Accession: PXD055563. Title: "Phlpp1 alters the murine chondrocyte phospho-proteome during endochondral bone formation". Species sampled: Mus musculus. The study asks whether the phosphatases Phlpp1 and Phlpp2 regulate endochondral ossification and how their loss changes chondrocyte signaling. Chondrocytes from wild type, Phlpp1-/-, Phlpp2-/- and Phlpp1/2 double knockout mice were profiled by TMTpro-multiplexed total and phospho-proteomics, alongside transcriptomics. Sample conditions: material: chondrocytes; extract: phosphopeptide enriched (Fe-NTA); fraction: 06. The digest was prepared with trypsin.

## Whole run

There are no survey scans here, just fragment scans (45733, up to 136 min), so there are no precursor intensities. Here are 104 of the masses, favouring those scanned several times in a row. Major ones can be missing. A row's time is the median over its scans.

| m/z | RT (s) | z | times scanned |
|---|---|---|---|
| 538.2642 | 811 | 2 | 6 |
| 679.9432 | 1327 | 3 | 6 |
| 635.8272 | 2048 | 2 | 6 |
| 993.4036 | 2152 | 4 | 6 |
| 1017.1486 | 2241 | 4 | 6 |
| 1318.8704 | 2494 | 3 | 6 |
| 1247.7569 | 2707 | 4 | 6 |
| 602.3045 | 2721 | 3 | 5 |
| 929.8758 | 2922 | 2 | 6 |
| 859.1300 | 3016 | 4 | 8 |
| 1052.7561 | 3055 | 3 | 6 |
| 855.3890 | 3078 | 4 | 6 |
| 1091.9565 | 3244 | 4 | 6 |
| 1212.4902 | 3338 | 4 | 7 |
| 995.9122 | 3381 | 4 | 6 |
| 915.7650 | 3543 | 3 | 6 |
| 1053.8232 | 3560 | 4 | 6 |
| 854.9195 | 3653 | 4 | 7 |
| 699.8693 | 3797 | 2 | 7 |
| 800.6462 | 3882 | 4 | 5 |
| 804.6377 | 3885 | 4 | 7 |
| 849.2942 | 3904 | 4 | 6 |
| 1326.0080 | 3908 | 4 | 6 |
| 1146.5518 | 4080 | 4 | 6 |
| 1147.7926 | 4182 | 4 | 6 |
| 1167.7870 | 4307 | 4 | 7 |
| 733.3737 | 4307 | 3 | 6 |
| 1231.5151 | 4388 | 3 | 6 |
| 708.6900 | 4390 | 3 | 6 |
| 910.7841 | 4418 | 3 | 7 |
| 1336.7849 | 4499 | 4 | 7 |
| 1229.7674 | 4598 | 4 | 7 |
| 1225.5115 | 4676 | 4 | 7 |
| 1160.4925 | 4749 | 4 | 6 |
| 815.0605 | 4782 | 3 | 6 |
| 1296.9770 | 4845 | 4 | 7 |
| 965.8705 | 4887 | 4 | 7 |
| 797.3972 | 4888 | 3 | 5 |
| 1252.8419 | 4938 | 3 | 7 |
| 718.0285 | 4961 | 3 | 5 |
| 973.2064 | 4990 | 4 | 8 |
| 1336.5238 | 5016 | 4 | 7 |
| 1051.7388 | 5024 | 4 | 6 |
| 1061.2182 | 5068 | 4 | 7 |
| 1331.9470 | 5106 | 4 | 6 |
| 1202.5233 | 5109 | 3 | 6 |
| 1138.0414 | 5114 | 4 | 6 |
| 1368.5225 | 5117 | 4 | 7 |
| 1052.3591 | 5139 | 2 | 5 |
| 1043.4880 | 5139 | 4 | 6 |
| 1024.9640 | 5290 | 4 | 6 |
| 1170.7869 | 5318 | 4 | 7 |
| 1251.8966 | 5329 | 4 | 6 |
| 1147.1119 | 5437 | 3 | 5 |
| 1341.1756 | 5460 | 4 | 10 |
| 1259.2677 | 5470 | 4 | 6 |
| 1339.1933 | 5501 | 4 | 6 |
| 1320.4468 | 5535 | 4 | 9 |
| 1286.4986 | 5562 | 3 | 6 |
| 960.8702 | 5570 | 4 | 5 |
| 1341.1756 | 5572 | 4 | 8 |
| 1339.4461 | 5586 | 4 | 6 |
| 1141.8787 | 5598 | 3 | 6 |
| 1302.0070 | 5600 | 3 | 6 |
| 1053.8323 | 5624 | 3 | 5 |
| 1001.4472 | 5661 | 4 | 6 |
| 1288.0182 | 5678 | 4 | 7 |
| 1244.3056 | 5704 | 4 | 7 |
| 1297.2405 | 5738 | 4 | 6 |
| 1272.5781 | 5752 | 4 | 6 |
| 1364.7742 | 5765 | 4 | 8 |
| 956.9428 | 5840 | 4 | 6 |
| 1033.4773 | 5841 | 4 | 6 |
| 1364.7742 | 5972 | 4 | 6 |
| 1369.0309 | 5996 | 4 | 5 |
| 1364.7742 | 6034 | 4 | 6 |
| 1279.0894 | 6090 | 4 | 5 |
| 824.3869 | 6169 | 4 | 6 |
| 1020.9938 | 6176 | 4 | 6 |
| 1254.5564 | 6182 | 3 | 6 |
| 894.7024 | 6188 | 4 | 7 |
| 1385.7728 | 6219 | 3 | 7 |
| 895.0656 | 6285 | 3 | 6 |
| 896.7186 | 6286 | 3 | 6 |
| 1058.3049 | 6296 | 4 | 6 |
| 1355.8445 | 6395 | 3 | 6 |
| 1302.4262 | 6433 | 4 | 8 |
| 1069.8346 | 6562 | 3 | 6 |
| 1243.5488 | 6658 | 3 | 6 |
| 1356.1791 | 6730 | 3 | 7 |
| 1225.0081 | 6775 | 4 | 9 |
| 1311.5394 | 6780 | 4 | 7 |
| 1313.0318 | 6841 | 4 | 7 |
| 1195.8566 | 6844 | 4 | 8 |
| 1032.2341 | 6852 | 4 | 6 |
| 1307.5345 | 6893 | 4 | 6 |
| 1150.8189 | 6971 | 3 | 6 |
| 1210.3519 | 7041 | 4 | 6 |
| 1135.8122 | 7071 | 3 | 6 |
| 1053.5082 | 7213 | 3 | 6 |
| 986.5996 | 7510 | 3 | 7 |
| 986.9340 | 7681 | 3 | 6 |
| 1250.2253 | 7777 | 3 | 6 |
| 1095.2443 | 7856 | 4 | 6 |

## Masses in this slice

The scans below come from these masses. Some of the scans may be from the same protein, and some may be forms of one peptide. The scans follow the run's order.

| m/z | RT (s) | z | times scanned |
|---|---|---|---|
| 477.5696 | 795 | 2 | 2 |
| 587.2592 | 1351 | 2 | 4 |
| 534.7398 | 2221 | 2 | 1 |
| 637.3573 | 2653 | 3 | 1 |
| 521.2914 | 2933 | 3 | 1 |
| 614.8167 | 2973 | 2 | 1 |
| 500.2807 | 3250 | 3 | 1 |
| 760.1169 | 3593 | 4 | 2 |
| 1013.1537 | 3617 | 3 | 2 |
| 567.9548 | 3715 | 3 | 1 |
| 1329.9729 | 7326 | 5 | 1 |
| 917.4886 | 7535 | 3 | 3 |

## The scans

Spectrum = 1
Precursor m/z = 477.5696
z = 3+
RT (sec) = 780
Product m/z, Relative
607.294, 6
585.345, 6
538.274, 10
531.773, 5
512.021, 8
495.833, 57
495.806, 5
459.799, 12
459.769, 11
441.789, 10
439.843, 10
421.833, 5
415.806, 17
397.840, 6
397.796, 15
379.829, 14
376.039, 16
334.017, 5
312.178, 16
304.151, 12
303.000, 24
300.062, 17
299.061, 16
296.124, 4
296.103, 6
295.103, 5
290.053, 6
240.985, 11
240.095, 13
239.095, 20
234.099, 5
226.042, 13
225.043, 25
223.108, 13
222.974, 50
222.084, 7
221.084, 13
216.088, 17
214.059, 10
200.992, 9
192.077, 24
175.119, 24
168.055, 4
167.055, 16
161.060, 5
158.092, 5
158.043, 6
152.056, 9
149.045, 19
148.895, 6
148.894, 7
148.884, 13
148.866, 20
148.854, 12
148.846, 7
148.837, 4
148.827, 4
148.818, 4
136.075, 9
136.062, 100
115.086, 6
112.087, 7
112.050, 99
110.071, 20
Explained peaks: -
Call: unassigned

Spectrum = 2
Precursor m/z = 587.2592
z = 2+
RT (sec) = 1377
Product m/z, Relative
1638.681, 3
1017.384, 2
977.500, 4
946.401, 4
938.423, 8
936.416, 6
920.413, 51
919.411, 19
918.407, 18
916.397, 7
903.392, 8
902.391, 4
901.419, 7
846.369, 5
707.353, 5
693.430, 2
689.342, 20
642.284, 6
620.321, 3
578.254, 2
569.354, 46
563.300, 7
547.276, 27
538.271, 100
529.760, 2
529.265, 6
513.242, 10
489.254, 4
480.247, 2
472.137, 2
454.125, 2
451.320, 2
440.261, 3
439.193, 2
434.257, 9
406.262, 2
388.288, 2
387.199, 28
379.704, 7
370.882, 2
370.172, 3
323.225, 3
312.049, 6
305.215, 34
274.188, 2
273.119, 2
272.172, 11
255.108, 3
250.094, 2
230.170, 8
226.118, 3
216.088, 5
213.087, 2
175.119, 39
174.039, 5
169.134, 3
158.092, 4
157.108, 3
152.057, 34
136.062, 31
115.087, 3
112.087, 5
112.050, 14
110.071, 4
Explained peaks:
175.119,y1+ +R
387.199,y3+ +PD
434.257,b1+ +(+304.21)-E
563.300,b2+ +E
620.321,b3+ +G
157.108,y1-H2O+
158.092,y1-NH3+
273.119,y2-NH3+
370.172,y3-NH3+
513.242,y5-H3PO4+
642.284,y6-H3PO4+
689.342,b4-H3PO4+
901.419,b6-H3PO4+
406.262,a1+
538.271,p-H3PO4++
578.254,p-H2O++
112.087,R-NH3 immonium
305.215,whole tag
Call: (+304.21)-EEGS(+79.97)PDR
Certainty: confident

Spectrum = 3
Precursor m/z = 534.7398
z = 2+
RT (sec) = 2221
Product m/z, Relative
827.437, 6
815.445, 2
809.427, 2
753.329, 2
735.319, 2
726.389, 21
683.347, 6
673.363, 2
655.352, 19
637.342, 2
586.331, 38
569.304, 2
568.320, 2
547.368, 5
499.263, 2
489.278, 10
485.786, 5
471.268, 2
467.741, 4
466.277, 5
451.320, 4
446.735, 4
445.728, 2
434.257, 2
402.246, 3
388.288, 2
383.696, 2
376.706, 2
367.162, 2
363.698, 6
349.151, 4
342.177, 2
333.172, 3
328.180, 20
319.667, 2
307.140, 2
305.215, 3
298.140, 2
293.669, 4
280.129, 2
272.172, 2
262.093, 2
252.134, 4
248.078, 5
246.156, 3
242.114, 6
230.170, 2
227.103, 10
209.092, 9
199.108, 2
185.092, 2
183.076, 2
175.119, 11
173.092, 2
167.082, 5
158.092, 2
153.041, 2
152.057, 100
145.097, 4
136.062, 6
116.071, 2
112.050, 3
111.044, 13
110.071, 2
Explained peaks:
175.119,y1+ +R
402.246,y3+ +QV
489.278,y4+ +S
586.331,y5+ +P
293.669,y5++
753.329,y6+ +S(+79.97)
158.092,y1-NH3+
471.268,y4-H2O+
568.320,y5-H2O+
569.304,y5-NH3+
655.352,y6-H3PO4+
735.319,y6-H2O+
328.180,y6-H3PO4++
726.389,y7-H3PO4+
363.698,y7-H3PO4++
827.437,y8-H3PO4+
227.103,b2-H2O+
298.140,b3-H2O+
116.071,a1+
Call: (+42.01)-TTAS(+79.97)PSQVR
Certainty: confident

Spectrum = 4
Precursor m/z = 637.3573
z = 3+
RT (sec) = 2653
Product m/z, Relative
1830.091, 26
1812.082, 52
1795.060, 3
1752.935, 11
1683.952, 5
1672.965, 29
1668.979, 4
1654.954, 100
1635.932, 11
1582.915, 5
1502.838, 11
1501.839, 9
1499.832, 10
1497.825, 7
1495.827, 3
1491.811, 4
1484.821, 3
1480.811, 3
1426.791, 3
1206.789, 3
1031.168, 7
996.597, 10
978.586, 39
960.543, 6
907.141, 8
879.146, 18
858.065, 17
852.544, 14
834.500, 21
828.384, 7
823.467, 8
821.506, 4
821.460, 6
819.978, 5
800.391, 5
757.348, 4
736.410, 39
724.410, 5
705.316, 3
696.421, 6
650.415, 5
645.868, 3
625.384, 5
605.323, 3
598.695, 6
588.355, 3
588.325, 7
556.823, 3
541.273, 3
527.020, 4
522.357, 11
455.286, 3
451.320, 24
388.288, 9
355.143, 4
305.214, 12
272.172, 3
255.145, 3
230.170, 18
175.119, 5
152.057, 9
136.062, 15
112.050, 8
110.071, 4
Explained peaks:
451.320,y1+ +K(+304.21)
522.357,y2+ +A
650.415,y3+ +Q
834.500,y5+ +PS
852.544,b2+ +(+304.21)-K(+304.21)D
455.286,b3++ +G
960.543,y7-H3PO4+
978.586,b4-H3PO4+
645.868,b7-H3PO4++
305.214,whole tag
Call: (+304.21)-K(+304.21)DGS(+79.97)PSQAK(+304.21)
Certainty: probable
Other candidates: (+304.21)-K(+304.21)DGSPS(+79.97)QAK(+304.21) (unlikely)

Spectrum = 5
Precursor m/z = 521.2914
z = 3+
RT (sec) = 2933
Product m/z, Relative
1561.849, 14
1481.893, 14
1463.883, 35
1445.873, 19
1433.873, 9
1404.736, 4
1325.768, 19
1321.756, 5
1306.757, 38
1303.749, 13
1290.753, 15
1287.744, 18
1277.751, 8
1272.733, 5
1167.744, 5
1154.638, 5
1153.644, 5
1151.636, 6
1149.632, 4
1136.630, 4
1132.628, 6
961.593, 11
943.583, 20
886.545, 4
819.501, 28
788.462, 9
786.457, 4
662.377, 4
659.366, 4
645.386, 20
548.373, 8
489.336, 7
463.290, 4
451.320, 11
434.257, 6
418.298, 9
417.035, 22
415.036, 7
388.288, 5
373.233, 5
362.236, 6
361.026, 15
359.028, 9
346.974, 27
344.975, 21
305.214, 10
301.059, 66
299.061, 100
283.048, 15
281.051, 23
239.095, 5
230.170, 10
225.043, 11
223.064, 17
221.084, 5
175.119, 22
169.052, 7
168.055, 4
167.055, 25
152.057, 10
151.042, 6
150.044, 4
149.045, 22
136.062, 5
Explained peaks:
175.119,y1+ +R
819.501,y4+ +PK(+304.21)D
418.298,b1+ +(+304.21)-L
489.336,b2+ +A
645.386,b4-H3PO4+
548.373,a3+
1561.849,p+
305.214,whole tag
Call: (+304.21)-LASS(+79.97)PK(+304.21)DR
Certainty: likely
Other candidates: (+304.21)-LAS(+79.97)SPK(+304.21)DR (unlikely)

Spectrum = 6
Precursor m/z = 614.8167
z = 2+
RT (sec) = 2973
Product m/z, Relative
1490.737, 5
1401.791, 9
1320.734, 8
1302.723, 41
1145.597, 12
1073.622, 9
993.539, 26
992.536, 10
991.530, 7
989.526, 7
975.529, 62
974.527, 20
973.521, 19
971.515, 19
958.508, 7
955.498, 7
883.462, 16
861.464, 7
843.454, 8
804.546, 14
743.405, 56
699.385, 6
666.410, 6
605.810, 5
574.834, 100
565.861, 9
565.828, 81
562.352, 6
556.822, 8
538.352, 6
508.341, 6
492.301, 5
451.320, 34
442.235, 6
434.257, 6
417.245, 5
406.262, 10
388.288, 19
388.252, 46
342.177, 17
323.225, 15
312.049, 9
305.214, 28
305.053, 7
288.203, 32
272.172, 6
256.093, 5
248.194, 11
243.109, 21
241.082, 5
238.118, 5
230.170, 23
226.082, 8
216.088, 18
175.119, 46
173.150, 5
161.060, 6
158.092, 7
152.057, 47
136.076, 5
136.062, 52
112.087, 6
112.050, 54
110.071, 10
Explained peaks:
175.119,y1+ +R
288.203,y2+ +L
417.245,y3+ +E
743.405,y6+ +PTQ
158.092,y1-NH3+
843.454,b5-H3PO4+
565.828,p-H3PO4++
605.810,p-H2O++
112.087,R-NH3 immonium
305.214,whole tag
Call: (+304.21)-T(+79.97)PTQELR
Certainty: confident

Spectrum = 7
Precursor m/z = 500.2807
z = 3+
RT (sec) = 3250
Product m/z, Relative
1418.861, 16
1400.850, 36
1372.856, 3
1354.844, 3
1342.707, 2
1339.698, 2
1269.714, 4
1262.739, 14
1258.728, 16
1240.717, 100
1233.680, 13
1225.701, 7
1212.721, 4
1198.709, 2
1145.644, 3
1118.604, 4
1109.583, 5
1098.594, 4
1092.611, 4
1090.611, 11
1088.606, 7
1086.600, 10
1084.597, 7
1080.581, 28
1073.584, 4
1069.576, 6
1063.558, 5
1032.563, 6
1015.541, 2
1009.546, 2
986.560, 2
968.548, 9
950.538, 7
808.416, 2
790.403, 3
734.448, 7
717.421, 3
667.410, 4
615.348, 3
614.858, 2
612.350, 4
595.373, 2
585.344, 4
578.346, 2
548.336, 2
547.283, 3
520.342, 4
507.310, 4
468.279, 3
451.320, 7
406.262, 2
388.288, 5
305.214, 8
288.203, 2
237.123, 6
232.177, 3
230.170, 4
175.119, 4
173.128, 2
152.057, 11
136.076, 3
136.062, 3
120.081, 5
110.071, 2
Explained peaks:
451.320,y1+ +K(+304.21)
406.262,b1+ +(+304.21)-T
507.310,b2+ +T
578.346,b3+ +A
734.448,b4+ +R
520.342,y2-H3PO4+
667.410,y3-H3PO4+
717.421,b4-NH3+
950.538,b6-H3PO4+
120.081,F immonium
305.214,whole tag
Call: (+304.21)-TTARFS(+79.97)K(+304.21)
Certainty: probable

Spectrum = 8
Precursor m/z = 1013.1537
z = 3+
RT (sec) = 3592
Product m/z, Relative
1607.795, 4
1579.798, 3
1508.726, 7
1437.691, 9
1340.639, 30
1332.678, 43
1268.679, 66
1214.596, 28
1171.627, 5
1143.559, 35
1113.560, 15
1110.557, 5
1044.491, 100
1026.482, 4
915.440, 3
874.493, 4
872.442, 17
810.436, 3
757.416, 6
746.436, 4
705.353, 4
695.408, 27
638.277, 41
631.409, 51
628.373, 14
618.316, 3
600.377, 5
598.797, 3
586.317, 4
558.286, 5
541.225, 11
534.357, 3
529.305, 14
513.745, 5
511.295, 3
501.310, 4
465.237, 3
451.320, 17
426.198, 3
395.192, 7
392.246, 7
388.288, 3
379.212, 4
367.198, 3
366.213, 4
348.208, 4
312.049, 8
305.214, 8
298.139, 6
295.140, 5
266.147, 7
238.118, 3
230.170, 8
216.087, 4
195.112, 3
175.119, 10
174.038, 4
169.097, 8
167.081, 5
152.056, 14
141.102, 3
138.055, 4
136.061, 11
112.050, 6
Explained peaks:
451.320,y1+ +K(+304.21)
695.408,y3+ +PM(+15.99)
348.208,y3++
810.436,y4+ +D
618.316,y8++
1332.678,y9+ +P
392.246,b1+ +(+304.21)-S
529.305,b2+ +H
628.373,b3+ +V
757.416,b4+ +E
379.212,b4++
872.442,b5+ +D
465.237,b6++ +G
1044.491,b7+ +D
1143.559,b8+ +V
1214.596,b9+ +A
534.357,y2-CH4SO+
631.409,y3-CH4SO+
746.436,y4-CH4SO+
874.493,y5-CH4SO+
1171.627,y8-CH4SO+
586.317,y8-CH4SO++
1268.679,y9-CH4SO+
511.295,b2-H2O+
1026.482,b7-H2O+
513.745,b7-H2O++
598.797,b9-H2O++
1340.639,b11-H3PO4+
1437.691,b12-H3PO4+
1508.726,b13-H3PO4+
1607.795,b14-H3PO4+
501.310,a2+
600.377,a3+
141.102,internal PA-CO
169.097,internal PA
195.112,internal PP
298.139,internal PAE
395.192,internal PPAE
426.198,internal PAEQ
541.225,internal PAEQD
638.277,internal PPAEQD
305.214,whole tag
Call: (+304.21)-SHVEDGDVAGS(+79.97)PAVPPAEQDPM(+15.99)K(+304.21)
Certainty: confident

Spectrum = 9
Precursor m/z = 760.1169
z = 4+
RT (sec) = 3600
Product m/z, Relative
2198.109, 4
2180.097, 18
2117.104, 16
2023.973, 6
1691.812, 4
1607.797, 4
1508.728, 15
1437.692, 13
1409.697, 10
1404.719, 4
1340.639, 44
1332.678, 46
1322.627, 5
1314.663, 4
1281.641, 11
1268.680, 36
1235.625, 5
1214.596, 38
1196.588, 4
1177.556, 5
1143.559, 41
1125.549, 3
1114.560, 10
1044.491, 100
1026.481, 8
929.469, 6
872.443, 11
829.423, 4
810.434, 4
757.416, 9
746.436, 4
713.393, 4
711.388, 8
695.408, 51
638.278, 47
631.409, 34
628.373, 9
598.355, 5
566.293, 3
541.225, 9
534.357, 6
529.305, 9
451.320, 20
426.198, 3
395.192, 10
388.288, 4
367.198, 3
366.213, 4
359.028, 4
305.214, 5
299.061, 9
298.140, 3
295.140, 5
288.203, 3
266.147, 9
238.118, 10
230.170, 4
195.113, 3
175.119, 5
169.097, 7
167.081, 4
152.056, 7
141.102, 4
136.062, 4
The same neutral mass as scan 8, in a different charge state and at about the same time. The peaks in common include that scan's b5+, b7+, b8+, b9+, y1+, y3+, y4+ and y9+.
Explained peaks:
451.320,y1+ +K(+304.21)
598.355,y2+ +M(+15.99)
695.408,y3+ +P
810.434,y4+ +D
1235.625,y8+
1332.678,y9+ +P
529.305,b2+ +(+304.21)-SH
628.373,b3+ +V
757.416,b4+ +E
872.443,b5+ +D
929.469,b6+ +G
1044.491,b7+ +D
1143.559,b8+ +V
1214.596,b9+ +A
534.357,y2-CH4SO+
631.409,y3-CH4SO+
746.436,y4-CH4SO+
1268.680,y9-CH4SO+
1314.663,y9-H2O+
1026.481,b7-H2O+
1125.549,b8-H2O+
1196.588,b9-H2O+
1340.639,b11-H3PO4+
1437.692,b12-H3PO4+
1508.728,b13-H3PO4+
1607.797,b14-H3PO4+
141.102,internal PA-CO
169.097,internal PA
195.113,internal PP
298.140,internal PAE
395.192,internal PPAE
426.198,internal PAEQ
541.225,internal PAEQD
638.278,internal PPAEQD
305.214,whole tag
Call: (+304.21)-SHVEDGDVAGS(+79.97)PAVPPAEQDPM(+15.99)K(+304.21)
Certainty: confident

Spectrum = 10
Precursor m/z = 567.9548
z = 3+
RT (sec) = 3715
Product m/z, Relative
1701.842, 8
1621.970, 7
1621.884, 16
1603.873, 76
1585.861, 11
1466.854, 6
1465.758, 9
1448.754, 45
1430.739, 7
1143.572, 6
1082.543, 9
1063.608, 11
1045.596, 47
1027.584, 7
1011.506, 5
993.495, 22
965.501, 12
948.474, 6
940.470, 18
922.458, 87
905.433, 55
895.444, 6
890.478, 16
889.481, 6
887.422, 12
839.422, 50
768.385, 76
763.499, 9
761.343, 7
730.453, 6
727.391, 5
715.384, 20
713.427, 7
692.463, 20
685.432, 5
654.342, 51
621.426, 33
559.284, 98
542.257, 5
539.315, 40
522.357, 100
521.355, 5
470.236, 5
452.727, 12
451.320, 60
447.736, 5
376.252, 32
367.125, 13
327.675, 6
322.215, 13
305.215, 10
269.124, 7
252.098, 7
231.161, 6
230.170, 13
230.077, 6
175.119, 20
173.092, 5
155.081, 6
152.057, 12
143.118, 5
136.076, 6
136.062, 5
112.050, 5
Explained peaks:
175.119,y1+ +R
559.284,y5+
761.343,y7+ +SD
231.161,b1++ +(+304.21)-R
1143.572,b7+
542.257,y5-NH3+
322.215,b3-H3PO4++
730.453,b4-H3PO4+
1045.596,b7-H3PO4+
715.384,b11-H3PO4++
1701.842,p+
305.215,whole tag
Call: (+304.21)-RLS(+79.97)SLSDPASER
Certainty: probable

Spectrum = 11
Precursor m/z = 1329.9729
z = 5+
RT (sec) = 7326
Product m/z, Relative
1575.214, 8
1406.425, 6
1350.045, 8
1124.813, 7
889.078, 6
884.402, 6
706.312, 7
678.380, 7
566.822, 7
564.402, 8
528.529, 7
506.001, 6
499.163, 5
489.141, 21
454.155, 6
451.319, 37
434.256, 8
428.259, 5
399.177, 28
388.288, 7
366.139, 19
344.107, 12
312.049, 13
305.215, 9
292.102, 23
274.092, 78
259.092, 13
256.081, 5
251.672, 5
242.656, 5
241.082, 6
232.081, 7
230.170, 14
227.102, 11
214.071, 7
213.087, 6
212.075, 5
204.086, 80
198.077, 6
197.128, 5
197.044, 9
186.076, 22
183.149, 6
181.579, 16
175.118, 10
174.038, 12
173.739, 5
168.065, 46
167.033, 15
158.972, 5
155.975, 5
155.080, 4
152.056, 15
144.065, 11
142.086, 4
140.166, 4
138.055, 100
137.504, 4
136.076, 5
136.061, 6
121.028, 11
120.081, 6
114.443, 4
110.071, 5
Explained peaks: -
Call: no confident match

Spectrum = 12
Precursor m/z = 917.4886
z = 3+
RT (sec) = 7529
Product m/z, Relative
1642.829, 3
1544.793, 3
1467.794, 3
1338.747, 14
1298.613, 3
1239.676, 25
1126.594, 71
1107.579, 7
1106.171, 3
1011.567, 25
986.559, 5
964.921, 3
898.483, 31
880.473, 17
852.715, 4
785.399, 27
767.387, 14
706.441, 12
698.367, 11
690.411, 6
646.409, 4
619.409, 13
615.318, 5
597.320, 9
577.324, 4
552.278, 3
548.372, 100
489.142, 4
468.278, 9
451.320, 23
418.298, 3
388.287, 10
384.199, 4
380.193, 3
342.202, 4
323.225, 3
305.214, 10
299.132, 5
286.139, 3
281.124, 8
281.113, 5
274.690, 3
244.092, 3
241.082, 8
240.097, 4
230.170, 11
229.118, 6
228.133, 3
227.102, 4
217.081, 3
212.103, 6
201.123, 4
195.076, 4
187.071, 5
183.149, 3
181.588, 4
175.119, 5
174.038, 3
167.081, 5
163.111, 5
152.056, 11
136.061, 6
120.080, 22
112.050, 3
Explained peaks:
451.320,y1+ +K(+304.21)
548.372,y2+ +P
274.690,y2++
619.409,y3+ +A
706.441,y4+ +S
468.278,b1+ +(+304.21)-Y
597.320,b2+ +E
698.367,b3+ +T
785.399,b4+ +S
898.483,b5+ +L
1011.567,b6+ +L
1126.594,b7+ +D
1239.676,b8+ +L
1338.747,b9+ +V
986.559,y7-H3PO4+
767.387,b4-H2O+
880.473,b5-H2O+
201.123,internal SL
212.103,internal PN
228.133,internal VQ
229.118,internal LD
342.202,internal LLD
305.214,whole tag
Call: (+304.21)-YETSLLDLVQSLS(+79.97)PNSAPK(+304.21)
Certainty: probable

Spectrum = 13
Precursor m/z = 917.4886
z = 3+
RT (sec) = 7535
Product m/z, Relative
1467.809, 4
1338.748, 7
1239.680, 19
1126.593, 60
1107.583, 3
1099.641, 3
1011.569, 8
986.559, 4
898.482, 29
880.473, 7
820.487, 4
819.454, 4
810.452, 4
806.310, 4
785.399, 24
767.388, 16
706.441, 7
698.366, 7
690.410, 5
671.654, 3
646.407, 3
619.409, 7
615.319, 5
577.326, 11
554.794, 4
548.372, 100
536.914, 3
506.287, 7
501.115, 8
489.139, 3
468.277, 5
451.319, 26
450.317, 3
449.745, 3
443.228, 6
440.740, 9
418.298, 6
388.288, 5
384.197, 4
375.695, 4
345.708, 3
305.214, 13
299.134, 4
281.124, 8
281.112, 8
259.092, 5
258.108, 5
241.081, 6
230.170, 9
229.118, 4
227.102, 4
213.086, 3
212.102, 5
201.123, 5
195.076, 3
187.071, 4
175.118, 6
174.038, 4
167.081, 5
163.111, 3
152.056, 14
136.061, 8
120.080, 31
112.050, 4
Same precursor as scan 12 and at about the same time. Recurring here: that scan's b6+, b7+, b8+, b9+, y1+, y2+, y3+ and y4+.
Explained peaks:
451.319,y1+ +K(+304.21)
548.372,y2+ +P
619.409,y3+ +A
706.441,y4+ +S
820.487,y5+ +N
468.277,b1+ +(+304.21)-Y
698.366,b3+ +ET
785.399,b4+ +S
898.482,b5+ +L
1011.569,b6+ +L
1126.593,b7+ +D
1239.680,b8+ +L
1338.748,b9+ +V
986.559,y7-H3PO4+
1099.641,y8-H3PO4+
767.388,b4-H2O+
880.473,b5-H2O+
201.123,internal SL
212.102,internal PN
229.118,internal LD
281.124,internal PNS-H2O
299.134,internal PNS
305.214,whole tag
Call: (+304.21)-YETSLLDLVQSLS(+79.97)PNSAPK(+304.21)
Certainty: confident

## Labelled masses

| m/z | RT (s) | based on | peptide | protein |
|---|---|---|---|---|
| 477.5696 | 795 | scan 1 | unknown | - |
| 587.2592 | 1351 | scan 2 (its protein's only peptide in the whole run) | (+304.21)-EEGS(+79.97)PDR | Golga3 (rests on one peptide) |
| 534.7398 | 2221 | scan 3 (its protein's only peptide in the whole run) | (+42.01)-TTAS(+79.97)PSQVR | Fth1 (rests on one peptide) |
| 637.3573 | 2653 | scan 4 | (+304.21)-K(+304.21)DGS(+79.97)PSQAK(+304.21) (site uncertain) | Rrbp1 |
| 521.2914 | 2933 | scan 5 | (+304.21)-LASS(+79.97)PK(+304.21)DR (site uncertain) | Rrbp1 |
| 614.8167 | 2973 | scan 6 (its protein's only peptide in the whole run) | (+304.21)-T(+79.97)PTQELR | Pnpla6 (rests on one peptide) |
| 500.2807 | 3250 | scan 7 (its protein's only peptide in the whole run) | (+304.21)-TTARFS(+79.97)K(+304.21) | Grb10 (rests on one peptide) |
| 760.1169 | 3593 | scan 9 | (+304.21)-SHVEDGDVAGS(+79.97)PAVPPAEQDPM(+15.99)K(+304.21) | Rrbp1 |
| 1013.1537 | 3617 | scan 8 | (+304.21)-SHVEDGDVAGS(+79.97)PAVPPAEQDPM(+15.99)K(+304.21) | Rrbp1 |
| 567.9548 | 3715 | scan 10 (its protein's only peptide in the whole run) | (+304.21)-RLS(+79.97)SLSDPASER | Sorbs1 (or a close relative) (rests on one peptide) |
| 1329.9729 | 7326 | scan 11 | unknown | - |
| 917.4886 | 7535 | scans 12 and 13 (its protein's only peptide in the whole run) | (+304.21)-YETSLLDLVQSLS(+79.97)PNSAPK(+304.21) | Kiaa1328 (rests on one peptide) |

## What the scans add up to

- Scans 4, 5, 8 and 9: 3 peptides of Ribosome-binding protein 1 (Rrbp1, Q99PL5). These scans cover residues 132-139, 783-791 and 1462-1484 of its 1605 residues.